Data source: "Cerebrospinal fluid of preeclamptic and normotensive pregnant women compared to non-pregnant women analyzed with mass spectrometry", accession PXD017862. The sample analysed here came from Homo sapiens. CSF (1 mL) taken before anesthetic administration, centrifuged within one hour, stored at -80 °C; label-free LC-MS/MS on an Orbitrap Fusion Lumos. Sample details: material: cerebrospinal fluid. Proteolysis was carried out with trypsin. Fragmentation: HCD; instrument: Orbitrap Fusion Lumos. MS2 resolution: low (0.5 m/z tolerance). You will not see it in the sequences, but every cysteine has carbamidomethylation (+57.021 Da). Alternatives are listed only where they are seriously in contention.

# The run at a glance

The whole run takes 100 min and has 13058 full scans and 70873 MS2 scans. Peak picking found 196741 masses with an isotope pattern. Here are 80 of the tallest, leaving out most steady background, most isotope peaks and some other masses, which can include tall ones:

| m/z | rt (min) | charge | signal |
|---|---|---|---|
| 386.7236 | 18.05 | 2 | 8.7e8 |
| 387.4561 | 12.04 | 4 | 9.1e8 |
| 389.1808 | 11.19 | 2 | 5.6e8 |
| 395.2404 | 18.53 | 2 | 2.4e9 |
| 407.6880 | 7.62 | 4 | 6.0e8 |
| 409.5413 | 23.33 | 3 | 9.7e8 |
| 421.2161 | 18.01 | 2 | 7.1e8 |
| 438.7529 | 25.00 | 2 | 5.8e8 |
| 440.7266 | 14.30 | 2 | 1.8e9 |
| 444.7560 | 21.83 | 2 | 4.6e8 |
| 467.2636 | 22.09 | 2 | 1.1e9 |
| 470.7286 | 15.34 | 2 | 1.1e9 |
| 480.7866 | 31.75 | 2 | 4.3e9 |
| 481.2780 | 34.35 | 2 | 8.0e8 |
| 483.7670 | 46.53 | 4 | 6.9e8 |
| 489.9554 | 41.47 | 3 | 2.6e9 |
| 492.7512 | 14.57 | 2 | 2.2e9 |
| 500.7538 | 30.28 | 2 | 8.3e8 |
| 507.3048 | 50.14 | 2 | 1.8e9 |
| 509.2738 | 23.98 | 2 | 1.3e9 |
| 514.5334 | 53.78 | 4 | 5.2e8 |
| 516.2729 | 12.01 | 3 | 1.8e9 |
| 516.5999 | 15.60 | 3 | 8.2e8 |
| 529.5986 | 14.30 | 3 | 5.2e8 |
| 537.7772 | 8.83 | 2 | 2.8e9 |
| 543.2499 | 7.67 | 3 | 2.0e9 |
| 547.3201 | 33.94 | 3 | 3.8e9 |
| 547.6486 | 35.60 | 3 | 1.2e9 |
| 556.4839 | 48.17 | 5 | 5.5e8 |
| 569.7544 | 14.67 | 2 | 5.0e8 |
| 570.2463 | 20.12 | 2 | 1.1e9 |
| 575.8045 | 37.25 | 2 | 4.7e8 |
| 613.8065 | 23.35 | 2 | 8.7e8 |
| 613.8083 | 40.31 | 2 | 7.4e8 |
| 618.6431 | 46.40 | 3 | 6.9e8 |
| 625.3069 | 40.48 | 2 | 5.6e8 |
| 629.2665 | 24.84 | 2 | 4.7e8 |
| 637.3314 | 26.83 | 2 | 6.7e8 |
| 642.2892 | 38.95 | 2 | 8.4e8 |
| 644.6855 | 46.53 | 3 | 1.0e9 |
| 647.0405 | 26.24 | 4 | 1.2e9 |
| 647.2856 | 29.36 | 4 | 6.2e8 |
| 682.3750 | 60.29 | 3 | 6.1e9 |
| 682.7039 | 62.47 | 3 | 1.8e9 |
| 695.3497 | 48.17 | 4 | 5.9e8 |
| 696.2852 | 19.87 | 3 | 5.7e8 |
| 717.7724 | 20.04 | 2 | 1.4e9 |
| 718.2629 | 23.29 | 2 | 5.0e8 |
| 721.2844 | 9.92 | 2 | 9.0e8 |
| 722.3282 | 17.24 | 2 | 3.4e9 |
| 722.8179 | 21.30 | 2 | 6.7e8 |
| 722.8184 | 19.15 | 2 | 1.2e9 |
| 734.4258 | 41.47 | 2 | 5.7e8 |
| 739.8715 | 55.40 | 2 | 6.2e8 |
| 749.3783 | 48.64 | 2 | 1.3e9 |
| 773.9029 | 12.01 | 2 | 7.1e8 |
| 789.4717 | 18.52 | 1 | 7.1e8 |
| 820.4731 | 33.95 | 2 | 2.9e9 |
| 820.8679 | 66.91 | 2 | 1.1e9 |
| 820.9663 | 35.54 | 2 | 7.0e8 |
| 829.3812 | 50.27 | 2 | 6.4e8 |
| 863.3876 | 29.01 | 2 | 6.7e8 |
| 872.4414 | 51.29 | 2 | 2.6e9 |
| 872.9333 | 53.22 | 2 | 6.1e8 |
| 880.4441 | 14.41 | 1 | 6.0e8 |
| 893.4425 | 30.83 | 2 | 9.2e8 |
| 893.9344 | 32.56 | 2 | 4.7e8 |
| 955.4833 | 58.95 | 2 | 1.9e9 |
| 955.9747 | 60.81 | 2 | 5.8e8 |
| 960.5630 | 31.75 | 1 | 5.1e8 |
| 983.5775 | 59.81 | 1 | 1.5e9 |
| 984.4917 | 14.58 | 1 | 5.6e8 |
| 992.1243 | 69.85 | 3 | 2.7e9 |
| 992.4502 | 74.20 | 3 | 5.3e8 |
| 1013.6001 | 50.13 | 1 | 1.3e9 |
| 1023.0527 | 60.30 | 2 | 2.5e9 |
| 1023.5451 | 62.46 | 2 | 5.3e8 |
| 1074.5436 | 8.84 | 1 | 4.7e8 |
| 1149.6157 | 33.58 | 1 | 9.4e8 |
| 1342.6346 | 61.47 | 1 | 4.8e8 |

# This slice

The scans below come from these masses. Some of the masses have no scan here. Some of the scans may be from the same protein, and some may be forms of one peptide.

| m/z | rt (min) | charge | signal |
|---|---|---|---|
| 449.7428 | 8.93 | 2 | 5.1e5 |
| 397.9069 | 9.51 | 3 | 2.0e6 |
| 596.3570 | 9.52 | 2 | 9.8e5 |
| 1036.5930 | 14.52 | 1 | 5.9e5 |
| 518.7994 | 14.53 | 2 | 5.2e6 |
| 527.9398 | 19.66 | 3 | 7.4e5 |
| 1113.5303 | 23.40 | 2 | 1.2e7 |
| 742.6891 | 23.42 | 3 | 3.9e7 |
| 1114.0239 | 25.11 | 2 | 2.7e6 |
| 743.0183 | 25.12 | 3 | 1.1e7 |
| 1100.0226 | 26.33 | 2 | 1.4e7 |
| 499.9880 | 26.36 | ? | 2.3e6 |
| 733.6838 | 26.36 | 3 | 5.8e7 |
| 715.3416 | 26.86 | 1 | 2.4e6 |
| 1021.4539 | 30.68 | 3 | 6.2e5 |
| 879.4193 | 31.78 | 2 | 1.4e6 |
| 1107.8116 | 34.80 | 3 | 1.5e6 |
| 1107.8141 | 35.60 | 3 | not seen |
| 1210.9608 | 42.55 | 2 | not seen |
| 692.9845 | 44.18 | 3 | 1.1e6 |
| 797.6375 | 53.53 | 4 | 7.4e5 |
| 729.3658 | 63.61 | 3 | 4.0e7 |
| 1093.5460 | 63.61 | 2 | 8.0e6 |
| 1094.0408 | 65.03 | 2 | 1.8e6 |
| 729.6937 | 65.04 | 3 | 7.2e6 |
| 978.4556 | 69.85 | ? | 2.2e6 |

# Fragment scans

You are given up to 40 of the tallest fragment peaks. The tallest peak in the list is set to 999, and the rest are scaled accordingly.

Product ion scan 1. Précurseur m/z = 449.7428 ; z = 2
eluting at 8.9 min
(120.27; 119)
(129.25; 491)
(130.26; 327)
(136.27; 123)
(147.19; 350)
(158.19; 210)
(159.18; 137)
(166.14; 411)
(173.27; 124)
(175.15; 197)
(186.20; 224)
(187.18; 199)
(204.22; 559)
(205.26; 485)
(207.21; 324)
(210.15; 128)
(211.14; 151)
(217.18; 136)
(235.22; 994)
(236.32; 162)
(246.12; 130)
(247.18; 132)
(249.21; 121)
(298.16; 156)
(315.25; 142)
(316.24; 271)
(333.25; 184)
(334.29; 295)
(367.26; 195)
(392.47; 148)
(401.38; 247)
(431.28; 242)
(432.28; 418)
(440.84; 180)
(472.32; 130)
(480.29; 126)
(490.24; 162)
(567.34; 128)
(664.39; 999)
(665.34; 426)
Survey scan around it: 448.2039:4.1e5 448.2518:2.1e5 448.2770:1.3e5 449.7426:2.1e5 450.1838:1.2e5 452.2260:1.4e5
Peak identities: 129.25 y1-H2O, 136.27 imm. Y, 147.19 y1, 207.21 a2, 217.18 b2-H2O, 235.22 b2, 367.26 y3, 401.38 y7²⁺ or b4-H2O, 440.84 precursor-H2O²⁺, 480.29 y4, 567.34 y5, 664.39 y6, 665.34 y6 13C
Candidates: {"PHPSLGYK": "98%"}
Protein: Chromogranin-A (CHGA, P10645)

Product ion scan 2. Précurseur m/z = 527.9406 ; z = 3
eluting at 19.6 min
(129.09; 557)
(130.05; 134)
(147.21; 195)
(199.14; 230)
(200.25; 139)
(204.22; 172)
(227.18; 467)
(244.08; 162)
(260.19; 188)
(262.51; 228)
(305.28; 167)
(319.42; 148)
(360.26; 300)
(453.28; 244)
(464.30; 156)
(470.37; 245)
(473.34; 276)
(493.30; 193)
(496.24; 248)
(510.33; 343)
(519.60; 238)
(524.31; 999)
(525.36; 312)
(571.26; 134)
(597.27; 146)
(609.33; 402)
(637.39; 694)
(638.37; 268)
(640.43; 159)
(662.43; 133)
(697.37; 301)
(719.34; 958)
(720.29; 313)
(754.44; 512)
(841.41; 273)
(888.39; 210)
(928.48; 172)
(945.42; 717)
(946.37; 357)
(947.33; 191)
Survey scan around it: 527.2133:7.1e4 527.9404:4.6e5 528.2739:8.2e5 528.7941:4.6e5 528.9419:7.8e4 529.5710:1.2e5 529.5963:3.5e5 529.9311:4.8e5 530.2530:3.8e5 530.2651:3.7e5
Peak identities: 129.09 y1-H2O, 147.21 y1, 227.18 b4²⁺, 319.42 b6²⁺, 360.26 y6²⁺, 453.28 b4, 464.30 y8-H2O²⁺, 473.34 y8²⁺, 524.31 b5, 525.36 b5 13C, 637.39 b6, 638.37 b6 13C, 719.34 y6, 720.29 y6 13C, 945.42 y8, 946.37 y8 13C
Candidates: {"ARPQALPEPMQESK": "85%", "anything else": "15%"}
Protein: Chromogranin-A (CHGA, P10645)

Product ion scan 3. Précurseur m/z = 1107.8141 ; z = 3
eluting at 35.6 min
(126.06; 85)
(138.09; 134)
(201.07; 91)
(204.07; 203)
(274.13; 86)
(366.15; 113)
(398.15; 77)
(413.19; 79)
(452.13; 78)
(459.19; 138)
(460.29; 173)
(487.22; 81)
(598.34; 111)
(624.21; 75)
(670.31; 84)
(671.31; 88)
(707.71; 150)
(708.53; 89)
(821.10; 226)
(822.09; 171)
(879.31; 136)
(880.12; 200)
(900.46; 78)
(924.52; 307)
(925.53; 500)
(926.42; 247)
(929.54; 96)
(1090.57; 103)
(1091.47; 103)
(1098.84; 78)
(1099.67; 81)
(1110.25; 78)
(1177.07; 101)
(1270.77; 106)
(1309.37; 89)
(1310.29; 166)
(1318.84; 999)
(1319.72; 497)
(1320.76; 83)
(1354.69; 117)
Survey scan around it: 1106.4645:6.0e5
Peak identities: 201.07 b2, 366.15 y7²⁺, 459.19 a5, 460.29 y4, 487.22 b5, 598.34 b6-NH3, 925.53 y9, 926.42 y9 13C, 1177.07 y21²⁺, 1318.84 y24²⁺
Candidates: {"AEGNN[+0.9840]QAPGEEEEEEEEATNTHPPASLPSQ[+0.9840]K": "25%", "AEGN[+0.9840]NQAPGEEEEEEEEATNTHPPASLPSQ[+0.9840]K": "25%", "AEGNNQ[+0.9840]APGEEEEEEEEATNTHPPASLPSQ[+0.9840]K": "5%", "AEGNN[+0.9840]QAPGEEEEEEEEATN[+0.9840]THPPASLPSQK": "5%", "anything else": "40%"}
Protein: Chromogranin-A (CHGA, P10645), if the peptide is right

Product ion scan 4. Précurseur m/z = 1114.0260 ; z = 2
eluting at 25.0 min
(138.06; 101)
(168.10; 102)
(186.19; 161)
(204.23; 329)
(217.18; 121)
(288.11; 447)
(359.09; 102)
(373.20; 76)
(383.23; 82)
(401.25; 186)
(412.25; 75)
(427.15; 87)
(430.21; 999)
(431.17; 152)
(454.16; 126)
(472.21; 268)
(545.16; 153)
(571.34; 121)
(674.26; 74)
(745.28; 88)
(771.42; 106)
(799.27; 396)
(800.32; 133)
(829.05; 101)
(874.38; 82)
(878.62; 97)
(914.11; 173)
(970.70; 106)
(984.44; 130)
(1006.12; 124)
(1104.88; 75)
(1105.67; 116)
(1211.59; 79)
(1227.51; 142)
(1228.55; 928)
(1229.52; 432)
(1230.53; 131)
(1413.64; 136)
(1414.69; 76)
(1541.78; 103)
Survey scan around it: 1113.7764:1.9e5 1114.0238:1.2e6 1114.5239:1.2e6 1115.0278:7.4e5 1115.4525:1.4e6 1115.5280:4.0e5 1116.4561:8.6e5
Peak identities: 186.19 y2-H2O, 204.23 y2, 217.18 b2, 288.11 b3, 373.20 a4, 383.23 b4-H2O, 401.25 b4, 412.25 y4-H2O, 430.21 y4, 431.17 y4 13C, 454.16 b5-H2O, 472.21 b5, 545.16 y5, 571.34 b6, 674.26 y6, 745.28 y7, 771.42 y16²⁺, 829.05 y17²⁺, 874.38 y8, 878.62 y18²⁺, 914.11 y19²⁺, 970.70 y20²⁺, 1006.12 y21²⁺, 1104.88 precursor-H2O²⁺, 1211.59 y12-NH3, 1228.55 y12, 1229.52 y12 13C, 1413.64 y14, 1414.69 y14 13C, 1541.78 y16
Candidates: {"SEALAVDGAGKPGAEEAQ[+0.9840]DPEGK": "99%"}
Protein: Chromogranin-A (CHGA, P10645)

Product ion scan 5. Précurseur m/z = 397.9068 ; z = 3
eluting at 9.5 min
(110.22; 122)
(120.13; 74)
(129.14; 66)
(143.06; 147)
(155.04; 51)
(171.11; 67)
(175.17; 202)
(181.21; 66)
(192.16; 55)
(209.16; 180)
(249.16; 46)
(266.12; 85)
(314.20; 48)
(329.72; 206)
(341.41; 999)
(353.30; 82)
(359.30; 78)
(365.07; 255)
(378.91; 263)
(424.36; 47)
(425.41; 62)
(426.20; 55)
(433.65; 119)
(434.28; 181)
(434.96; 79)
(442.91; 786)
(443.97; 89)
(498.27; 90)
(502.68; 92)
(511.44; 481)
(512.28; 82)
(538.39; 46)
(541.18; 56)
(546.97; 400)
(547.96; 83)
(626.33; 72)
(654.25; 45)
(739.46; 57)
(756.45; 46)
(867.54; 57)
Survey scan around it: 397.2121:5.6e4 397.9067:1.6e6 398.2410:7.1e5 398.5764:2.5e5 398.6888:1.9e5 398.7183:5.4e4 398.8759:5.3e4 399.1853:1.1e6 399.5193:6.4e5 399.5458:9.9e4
Peak identities: 110.22 imm. H, 143.06 a2, 171.11 b2, 175.17 y1, 266.12 b5-H2O²⁺, 314.20 y2-NH3, 341.41 y8³⁺, 365.07 y9³⁺, 378.91 y6²⁺, 442.91 y7²⁺, 498.27 y4-NH3, 511.44 y8²⁺, 546.97 y9²⁺, 626.33 y5-NH3, 739.46 y6-NH3, 756.45 y6, 867.54 y7-NH3
Candidates: {"VAHQLQALRR": "99%"}
Protein: Chromogranin-A (CHGA, P10645)

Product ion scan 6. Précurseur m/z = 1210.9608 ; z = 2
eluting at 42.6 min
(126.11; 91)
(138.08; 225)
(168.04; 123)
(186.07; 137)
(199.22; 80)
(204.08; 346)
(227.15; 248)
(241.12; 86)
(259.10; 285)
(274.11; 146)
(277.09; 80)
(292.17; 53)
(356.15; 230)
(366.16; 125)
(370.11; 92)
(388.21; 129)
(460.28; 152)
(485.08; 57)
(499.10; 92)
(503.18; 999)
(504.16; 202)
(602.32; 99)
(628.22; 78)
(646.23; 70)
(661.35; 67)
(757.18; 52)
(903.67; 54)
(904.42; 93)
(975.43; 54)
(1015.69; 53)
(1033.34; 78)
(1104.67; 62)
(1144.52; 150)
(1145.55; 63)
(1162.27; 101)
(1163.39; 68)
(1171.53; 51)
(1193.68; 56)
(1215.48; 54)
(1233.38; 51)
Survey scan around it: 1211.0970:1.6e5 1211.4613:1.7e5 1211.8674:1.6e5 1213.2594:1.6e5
Peak identities: 241.12 b2-H2O, 259.10 b2, 277.09 y2, 370.11 b3-H2O, 388.21 b3, 485.08 y4-H2O, 499.10 b4-H2O, 503.18 y4, 504.16 y4 13C, 602.32 y5, 628.22 b5-H2O, 646.23 b5, 757.18 b6-H2O, 904.42 b7, 1033.34 b8, 1144.52 b9-H2O, 1145.55 b9-H2O 13C, 1162.27 b9, 1163.39 b9 13C, 1215.48 b10-H2O, 1233.38 b10
Candidates: {"EEEEEEEEEAEAGEEAVPEEE": "99%"}
Protein: Chromogranin-A (CHGA, P10645)

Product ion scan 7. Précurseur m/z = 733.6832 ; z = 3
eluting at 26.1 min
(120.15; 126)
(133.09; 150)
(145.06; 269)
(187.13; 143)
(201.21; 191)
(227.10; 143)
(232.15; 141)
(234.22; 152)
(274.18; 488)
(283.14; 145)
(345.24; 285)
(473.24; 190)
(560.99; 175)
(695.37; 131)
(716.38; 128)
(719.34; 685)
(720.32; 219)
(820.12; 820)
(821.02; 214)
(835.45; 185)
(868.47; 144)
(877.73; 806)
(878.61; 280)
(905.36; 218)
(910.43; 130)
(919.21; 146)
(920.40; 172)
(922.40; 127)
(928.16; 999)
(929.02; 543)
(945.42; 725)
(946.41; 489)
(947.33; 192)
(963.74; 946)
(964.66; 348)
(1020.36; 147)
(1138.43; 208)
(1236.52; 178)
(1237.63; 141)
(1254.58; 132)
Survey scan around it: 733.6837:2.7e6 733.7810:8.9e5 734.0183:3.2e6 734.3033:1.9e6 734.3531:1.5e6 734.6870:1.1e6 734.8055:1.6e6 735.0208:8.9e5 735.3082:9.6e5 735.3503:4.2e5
Against scan 2, the neutral mass is about 617.23 Da heavier. The peaks in common include that scan's y6 and y8. Shifted by that mass: scan 2's b6 to 1254.58 (b13 here).
Peak identities: 145.06 b2, 234.22 y2, 274.18 b3, 473.24 y4-H2O or y8²⁺, 560.99 b6, 719.34 y6, 720.32 y6 13C, 820.12 y15²⁺, 868.47 y16-H2O²⁺, 877.73 y16²⁺, 919.21 b18²⁺ or y17-H2O²⁺, 928.16 y17²⁺, 945.42 y8, 946.41 y8 13C, 963.74 y18²⁺, 1236.52 b13-H2O, 1237.63 b13-H2O 13C, 1254.58 b13
Candidates: {"SGEATDGARPQALPEPMQESK": "90%"}
Protein: Chromogranin-A (CHGA, P10645)

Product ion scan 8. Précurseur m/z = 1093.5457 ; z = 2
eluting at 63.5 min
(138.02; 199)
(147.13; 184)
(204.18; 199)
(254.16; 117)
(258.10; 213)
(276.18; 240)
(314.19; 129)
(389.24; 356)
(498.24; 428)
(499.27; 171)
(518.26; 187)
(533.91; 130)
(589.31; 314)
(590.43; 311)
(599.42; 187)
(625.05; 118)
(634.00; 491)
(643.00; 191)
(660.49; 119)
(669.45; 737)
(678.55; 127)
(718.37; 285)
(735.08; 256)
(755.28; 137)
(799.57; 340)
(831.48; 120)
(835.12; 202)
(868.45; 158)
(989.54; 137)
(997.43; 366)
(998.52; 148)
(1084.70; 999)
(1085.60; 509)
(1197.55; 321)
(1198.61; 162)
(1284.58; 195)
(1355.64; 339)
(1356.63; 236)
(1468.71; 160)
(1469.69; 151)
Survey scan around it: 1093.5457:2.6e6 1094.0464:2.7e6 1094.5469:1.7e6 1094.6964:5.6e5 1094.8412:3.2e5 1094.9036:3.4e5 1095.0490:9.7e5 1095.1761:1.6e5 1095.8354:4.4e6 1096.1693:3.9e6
Peak identities: 147.13 y1, 254.16 b2, 258.10 y2-H2O, 276.18 y2, 389.24 y3, 498.24 b4, 499.27 b4 13C, 518.26 y4, 589.31 y5, 599.42 b10²⁺, 643.00 b11²⁺, 678.55 b12²⁺, 718.37 y6, 735.08 b13²⁺, 755.28 b6, 799.57 b14²⁺, 831.48 y7, 835.12 b15²⁺, 868.45 b7, 989.54 y9, 997.43 b8, 998.52 b8 13C, 1084.70 precursor-H2O²⁺, 1197.55 b10, 1198.61 b10 13C, 1284.58 b11, 1355.64 b12, 1356.63 b12 13C, 1468.71 b13, 1469.69 b13 13C
Candidates: {"RPEDQELESLSAIEAELEK": "99%"}
Protein: Chromogranin-A (CHGA, P10645)

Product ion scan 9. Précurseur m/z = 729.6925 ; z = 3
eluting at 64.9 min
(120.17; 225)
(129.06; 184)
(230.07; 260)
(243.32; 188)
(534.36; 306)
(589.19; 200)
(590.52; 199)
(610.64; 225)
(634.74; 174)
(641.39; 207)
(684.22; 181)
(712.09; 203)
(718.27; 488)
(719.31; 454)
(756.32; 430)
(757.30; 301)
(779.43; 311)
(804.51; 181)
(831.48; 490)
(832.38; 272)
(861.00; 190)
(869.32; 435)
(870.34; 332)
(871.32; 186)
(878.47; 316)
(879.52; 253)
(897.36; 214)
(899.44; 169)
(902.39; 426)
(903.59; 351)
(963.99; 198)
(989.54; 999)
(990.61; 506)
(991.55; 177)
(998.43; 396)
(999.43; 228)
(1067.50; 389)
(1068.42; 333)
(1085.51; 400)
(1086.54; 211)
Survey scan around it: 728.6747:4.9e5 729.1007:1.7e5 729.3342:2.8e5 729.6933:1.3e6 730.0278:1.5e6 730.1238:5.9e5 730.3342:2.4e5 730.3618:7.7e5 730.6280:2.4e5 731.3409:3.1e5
Compared with scan 8, this peptide measures about 0.98 Da heavier. Recurring here: scan 8's y5, y6, y7 and y9.
Peak identities: 129.06 y1-H2O or a1, 534.36 b9-H2O²⁺, 589.19 y5, 634.74 b11-NH3²⁺ or b11-H2O²⁺, 718.27 y6, 756.32 b6, 831.48 y7, 832.38 y7 13C, 869.32 b7, 902.39 y8, 989.54 y9, 990.61 y9 13C, 998.43 b8, 999.43 b8 13C, 1067.50 b9-H2O, 1068.42 b9-H2O 13C, 1085.51 b9, 1086.54 b9 13C
Candidates: {"RPEDQ[+0.9840]ELESLSAIEAELEK": "85%", "anything else": "15%"}
Protein: Chromogranin-A (CHGA, P10645)

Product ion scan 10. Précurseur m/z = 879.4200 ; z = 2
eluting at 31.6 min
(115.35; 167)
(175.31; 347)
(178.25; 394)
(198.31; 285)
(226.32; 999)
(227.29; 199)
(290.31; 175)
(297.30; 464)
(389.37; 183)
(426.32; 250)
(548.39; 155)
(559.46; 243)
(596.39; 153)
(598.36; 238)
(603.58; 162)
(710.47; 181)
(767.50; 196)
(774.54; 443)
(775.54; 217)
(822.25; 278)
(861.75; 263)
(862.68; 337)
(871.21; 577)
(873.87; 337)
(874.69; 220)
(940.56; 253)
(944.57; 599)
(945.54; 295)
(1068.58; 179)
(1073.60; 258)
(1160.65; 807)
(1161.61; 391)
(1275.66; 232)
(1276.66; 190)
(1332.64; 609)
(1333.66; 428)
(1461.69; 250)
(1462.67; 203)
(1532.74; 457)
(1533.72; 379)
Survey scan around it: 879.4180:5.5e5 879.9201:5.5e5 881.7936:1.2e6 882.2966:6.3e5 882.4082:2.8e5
Peak identities: 175.31 y1, 198.31 a2, 226.32 b2, 290.31 y2, 297.30 b3, 389.37 y3, 426.32 b4, 559.46 y5, 598.36 b6, 774.54 y7, 775.54 y7 13C, 822.25 y16-H2O²⁺, 944.57 y9, 945.54 y9 13C, 1073.60 y10, 1160.65 y11, 1161.61 y11 13C, 1275.66 y12, 1276.66 y12 13C, 1332.64 y13, 1333.66 y13 13C, 1461.69 y14, 1462.67 y14 13C, 1532.74 y15, 1533.72 y15 13C
Candidates: {"PQAEGDSEGLSQGLVDR": "99%"}
Protein: Chromogranin-A (CHGA, P10645)

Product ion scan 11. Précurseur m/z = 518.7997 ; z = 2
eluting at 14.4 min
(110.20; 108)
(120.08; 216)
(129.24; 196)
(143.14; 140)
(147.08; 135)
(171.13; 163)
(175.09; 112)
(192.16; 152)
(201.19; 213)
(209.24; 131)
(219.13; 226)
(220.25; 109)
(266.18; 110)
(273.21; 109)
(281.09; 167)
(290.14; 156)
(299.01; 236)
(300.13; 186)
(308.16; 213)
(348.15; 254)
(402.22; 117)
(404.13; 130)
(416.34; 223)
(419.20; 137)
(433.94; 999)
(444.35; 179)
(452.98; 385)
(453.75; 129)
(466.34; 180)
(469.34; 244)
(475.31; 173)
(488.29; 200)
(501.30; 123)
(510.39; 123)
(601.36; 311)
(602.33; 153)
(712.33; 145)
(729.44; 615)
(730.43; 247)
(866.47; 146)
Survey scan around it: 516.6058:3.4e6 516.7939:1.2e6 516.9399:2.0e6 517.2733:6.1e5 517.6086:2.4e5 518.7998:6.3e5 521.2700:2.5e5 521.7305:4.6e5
Relative to scan 5, this peptide measures about 155.11 Da lighter. The peaks in common include scan 5's b2 and y1. Shifted by that mass, divided by the ion's charge: that scan's y6 to 601.36 (y5 here), y8²⁺ to 433.94 (y7²⁺ here), y9²⁺ to 469.34 (y8²⁺ here).
Peak identities: 110.20 imm. H, 143.14 a2, 171.13 b2, 175.09 y1, 290.14 b3-H2O, 308.16 b3, 419.20 b4-NH3, 433.94 y7²⁺, 469.34 y8²⁺, 488.29 y4, 601.36 y5, 602.33 y5 13C, 729.44 y6, 730.43 y6 13C, 866.47 y7
Candidates: {"VAHQLQ[+0.9840]ALR": "95%"}
Protein: Chromogranin-A (CHGA, P10645)

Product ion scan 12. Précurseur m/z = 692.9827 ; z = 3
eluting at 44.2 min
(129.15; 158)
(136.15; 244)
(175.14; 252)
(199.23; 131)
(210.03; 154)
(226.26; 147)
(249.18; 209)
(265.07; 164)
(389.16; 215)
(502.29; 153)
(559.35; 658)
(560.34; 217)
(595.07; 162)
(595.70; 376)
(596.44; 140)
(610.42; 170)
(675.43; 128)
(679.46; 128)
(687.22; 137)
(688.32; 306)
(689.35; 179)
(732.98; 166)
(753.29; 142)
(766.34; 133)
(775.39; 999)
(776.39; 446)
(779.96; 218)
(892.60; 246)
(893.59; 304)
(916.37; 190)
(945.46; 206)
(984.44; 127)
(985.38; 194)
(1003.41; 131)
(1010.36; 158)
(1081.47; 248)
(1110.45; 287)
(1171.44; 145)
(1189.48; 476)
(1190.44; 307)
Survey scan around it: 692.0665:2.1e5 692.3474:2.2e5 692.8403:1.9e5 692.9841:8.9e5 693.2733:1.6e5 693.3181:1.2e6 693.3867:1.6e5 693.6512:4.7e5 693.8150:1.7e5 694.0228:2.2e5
Against scan 10, the neutral mass is about 319.10 Da heavier. The peaks in common include scan 10's y1, y3 and y5.
Peak identities: 136.15 imm. Y, 175.14 y1, 389.16 y3, 502.29 y4, 559.35 y5, 560.34 y5 13C, 595.70 b12²⁺, 687.22 precursor-H2O³⁺, 688.32 y6, 689.35 y6 13C, 775.39 y7, 776.39 y7 13C, 916.37 b9, 945.46 y9, 985.38 b10-H2O, 1003.41 b10, 1171.44 b12-H2O, 1189.48 b12, 1190.44 b12 13C
Candidates: {"YPGPQ[+0.9840]AEGDSEGLSQ[+0.9840]GLVDR": "80%", "anything else": "20%"}
Protein: Chromogranin-A (CHGA, P10645), if the peptide is right

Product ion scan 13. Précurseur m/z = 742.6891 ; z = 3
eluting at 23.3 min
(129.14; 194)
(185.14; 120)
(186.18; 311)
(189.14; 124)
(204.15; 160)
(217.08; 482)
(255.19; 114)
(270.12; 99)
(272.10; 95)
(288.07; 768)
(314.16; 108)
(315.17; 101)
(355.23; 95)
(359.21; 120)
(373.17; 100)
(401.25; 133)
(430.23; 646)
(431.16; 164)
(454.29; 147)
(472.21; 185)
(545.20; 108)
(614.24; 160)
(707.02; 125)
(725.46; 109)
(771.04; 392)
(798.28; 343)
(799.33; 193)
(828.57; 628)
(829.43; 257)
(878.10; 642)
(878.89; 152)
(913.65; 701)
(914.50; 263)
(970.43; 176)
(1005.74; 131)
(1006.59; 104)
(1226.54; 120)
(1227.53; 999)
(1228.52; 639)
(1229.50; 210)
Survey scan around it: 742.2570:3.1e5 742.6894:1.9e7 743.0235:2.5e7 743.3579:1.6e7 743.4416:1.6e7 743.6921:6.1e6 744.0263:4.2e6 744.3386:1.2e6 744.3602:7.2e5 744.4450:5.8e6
Against scan 4, the neutral mass is about 0.99 Da lighter. Shared peaks include that scan's y2, y4, y5, y16²⁺, y17²⁺, y19²⁺, y20²⁺ and y21²⁺.
Peak identities: 129.14 y1-H2O, 186.18 y2-H2O, 189.14 a2, 204.15 y2, 217.08 b2, 270.12 b3-H2O, 288.07 b3, 373.17 a4 or y7²⁺, 401.25 b4, 430.23 y4, 431.16 y4 13C, 454.29 b5-H2O, 472.21 b5, 545.20 y5, 614.24 y12²⁺, 707.02 y14²⁺, 771.04 y16²⁺, 828.57 y17²⁺, 878.10 y18²⁺, 913.65 y19²⁺, 970.43 y20²⁺, 1005.74 y21²⁺, 1227.53 y12, 1228.52 y12 13C
Candidates: {"SEALAVDGAGKPGAEEAQDPEGK": "99%"}
Protein: Chromogranin-A (CHGA, P10645)

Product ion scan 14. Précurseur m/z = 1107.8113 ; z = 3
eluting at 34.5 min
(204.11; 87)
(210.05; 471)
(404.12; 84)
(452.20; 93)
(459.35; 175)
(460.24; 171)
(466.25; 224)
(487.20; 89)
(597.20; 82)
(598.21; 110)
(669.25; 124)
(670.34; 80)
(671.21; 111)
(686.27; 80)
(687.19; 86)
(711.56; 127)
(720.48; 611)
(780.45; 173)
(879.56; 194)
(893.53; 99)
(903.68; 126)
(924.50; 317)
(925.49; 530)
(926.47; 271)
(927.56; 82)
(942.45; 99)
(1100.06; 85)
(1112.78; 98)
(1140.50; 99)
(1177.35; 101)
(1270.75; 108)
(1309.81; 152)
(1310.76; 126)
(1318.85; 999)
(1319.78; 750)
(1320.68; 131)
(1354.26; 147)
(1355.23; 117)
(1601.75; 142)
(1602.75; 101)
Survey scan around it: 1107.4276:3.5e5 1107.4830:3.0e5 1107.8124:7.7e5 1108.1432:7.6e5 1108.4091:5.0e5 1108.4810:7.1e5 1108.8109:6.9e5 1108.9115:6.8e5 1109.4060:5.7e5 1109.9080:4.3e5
Peak identities: 487.20 b5, 597.20 b6-H2O, 598.21 b6-NH3, 669.25 b7-NH3, 686.27 b7, 879.56 y24³⁺, 925.49 y9, 926.47 y9 13C, 1112.78 y20²⁺, 1177.35 y21²⁺, 1309.81 y24-H2O²⁺, 1318.85 y24²⁺, 1354.26 y25²⁺
Candidates: {"AEGNN[+0.9840]QAPGEEEEEEEEATNTHPPASLPSQ[+0.9840]K": "25%", "AEGN[+0.9840]NQAPGEEEEEEEEATNTHPPASLPSQ[+0.9840]K": "20%", "anything else": "55%"}
Protein: Chromogranin-A (CHGA, P10645), if the peptide is right

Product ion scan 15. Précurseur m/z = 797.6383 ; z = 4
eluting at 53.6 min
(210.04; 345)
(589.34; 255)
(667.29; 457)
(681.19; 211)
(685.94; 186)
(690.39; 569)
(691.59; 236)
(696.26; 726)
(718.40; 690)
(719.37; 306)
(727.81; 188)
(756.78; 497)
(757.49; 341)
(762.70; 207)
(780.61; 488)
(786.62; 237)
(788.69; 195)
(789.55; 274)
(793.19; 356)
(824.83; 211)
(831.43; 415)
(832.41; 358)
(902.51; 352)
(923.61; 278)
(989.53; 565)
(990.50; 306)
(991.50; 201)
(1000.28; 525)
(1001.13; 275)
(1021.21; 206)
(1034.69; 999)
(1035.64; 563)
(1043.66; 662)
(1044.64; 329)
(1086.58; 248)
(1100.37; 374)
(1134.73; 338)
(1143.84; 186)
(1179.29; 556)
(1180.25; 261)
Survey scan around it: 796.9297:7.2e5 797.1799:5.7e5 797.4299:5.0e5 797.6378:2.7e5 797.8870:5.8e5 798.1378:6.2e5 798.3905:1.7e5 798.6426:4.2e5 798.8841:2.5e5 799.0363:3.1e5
Peak identities: 589.34 y5, 667.29 b17³⁺, 696.26 b18³⁺, 718.40 y6, 719.37 y6 13C, 762.70 b20³⁺, 786.62 b21³⁺, 793.19 precursor-H2O⁴⁺, 831.43 y7, 902.51 y8, 989.53 y9, 990.50 y9 13C, 1000.28 b17²⁺, 1043.66 b18²⁺, 1100.37 b19²⁺, 1134.73 b20-H2O²⁺, 1143.84 b20²⁺, 1179.29 b21²⁺
Candidates: {"KEEEGSANRRPEDQ[+0.9840]ELESLSAIEAELEK": "40%", "KEEEGSAN[+0.9840]RRPEDQELESLSAIEAELEK": "25%", "KEEEGSANRR[+0.9840]PEDQELESLSAIEAELEK": "10%", "KEEEGSANR[+0.9840]RPEDQELESLSAIEAELEK": "5%", "anything else": "20%"}
Protein: Chromogranin-A (CHGA, P10645), if the peptide is right

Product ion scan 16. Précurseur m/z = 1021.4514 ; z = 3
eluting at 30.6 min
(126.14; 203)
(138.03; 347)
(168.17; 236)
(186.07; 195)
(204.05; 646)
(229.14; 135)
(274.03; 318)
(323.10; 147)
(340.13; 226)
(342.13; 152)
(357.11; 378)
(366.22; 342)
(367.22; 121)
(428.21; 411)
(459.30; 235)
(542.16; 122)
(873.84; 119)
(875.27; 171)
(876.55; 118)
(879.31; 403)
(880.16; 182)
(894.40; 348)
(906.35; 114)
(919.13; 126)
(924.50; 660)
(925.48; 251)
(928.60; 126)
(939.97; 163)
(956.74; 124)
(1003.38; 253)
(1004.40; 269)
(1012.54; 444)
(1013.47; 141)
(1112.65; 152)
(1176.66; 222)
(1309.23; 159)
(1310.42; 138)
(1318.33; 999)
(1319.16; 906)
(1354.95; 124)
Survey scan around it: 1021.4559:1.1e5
Peak identities: 138.03 y2²⁺, 229.14 b2, 340.13 b3-NH3, 357.11 b3, 428.21 b4, 459.30 y4, 879.31 y24³⁺, 924.50 y9, 925.48 y9 13C, 1176.66 y21²⁺, 1309.23 y24-H2O²⁺, 1318.33 y24²⁺
Candidates: {"NNQAPGEEEEEEEEATNTHPPASLPSQK": "90%"}
Protein: Chromogranin-A (CHGA, P10645)

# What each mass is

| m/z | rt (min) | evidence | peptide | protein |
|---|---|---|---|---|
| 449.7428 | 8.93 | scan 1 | PHPSLGYK | CHGA |
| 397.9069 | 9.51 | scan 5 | VAHQLQALRR | CHGA |
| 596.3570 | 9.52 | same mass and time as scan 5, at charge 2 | VAHQLQALRR | CHGA |
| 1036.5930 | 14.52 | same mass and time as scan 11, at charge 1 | VAHQLQ[+0.9840]ALR | CHGA |
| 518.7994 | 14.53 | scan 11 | VAHQLQ[+0.9840]ALR | CHGA |
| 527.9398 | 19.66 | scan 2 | ARPQALPEPMQESK | CHGA |
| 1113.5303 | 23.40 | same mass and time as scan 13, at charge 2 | SEALAVDGAGKPGAEEAQDPEGK | CHGA |
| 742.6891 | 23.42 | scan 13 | SEALAVDGAGKPGAEEAQDPEGK | CHGA |
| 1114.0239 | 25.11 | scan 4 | SEALAVDGAGKPGAEEAQ[+0.9840]DPEGK | CHGA |
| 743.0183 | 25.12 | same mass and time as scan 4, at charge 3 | SEALAVDGAGKPGAEEAQ[+0.9840]DPEGK | CHGA |
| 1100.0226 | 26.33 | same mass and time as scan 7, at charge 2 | SGEATDGARPQALPEPMQESK | CHGA |
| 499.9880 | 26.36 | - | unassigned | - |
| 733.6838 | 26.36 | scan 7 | SGEATDGARPQALPEPMQESK | CHGA |
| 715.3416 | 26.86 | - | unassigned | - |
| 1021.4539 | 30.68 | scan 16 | NNQAPGEEEEEEEEATNTHPPASLPSQK | CHGA |
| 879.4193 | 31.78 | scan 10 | PQAEGDSEGLSQGLVDR | CHGA |
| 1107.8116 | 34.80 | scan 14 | AEGNN[+0.9840]QAPGEEEEEEEEATNTHPPASLPSQ[+0.9840]K (only a guess) | CHGA, if the peptide is right |
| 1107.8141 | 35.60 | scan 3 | AEGNN[+0.9840]QAPGEEEEEEEEATNTHPPASLPSQ[+0.9840]K (only a guess) | CHGA, if the peptide is right |
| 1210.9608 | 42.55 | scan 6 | EEEEEEEEEAEAGEEAVPEEE | CHGA |
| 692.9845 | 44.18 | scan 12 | YPGPQ[+0.9840]AEGDSEGLSQ[+0.9840]GLVDR (uncertain) | CHGA, if the peptide is right |
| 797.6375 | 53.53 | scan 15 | KEEEGSANRRPEDQ[+0.9840]ELESLSAIEAELEK (only a guess) | CHGA, if the peptide is right |
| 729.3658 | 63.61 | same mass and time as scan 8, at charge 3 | RPEDQELESLSAIEAELEK | CHGA |
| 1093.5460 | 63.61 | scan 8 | RPEDQELESLSAIEAELEK | CHGA |
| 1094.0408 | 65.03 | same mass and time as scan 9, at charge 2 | RPEDQ[+0.9840]ELESLSAIEAELEK | CHGA |
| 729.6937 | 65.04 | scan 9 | RPEDQ[+0.9840]ELESLSAIEAELEK | CHGA |
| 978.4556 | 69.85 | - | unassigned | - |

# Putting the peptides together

- Scans 1, 2, 4, 5, 6, 7, 8, 9, 10, 11, 13 and 16: 10 peptides of Chromogranin-A (CHGA, P10645). These scans cover residues 142-162, 166-193, 197-213, 228-248, 256-263, 272-294 and 428-456 of its 457 residues. Scans 3, 12, 14 and 15 may belong here too.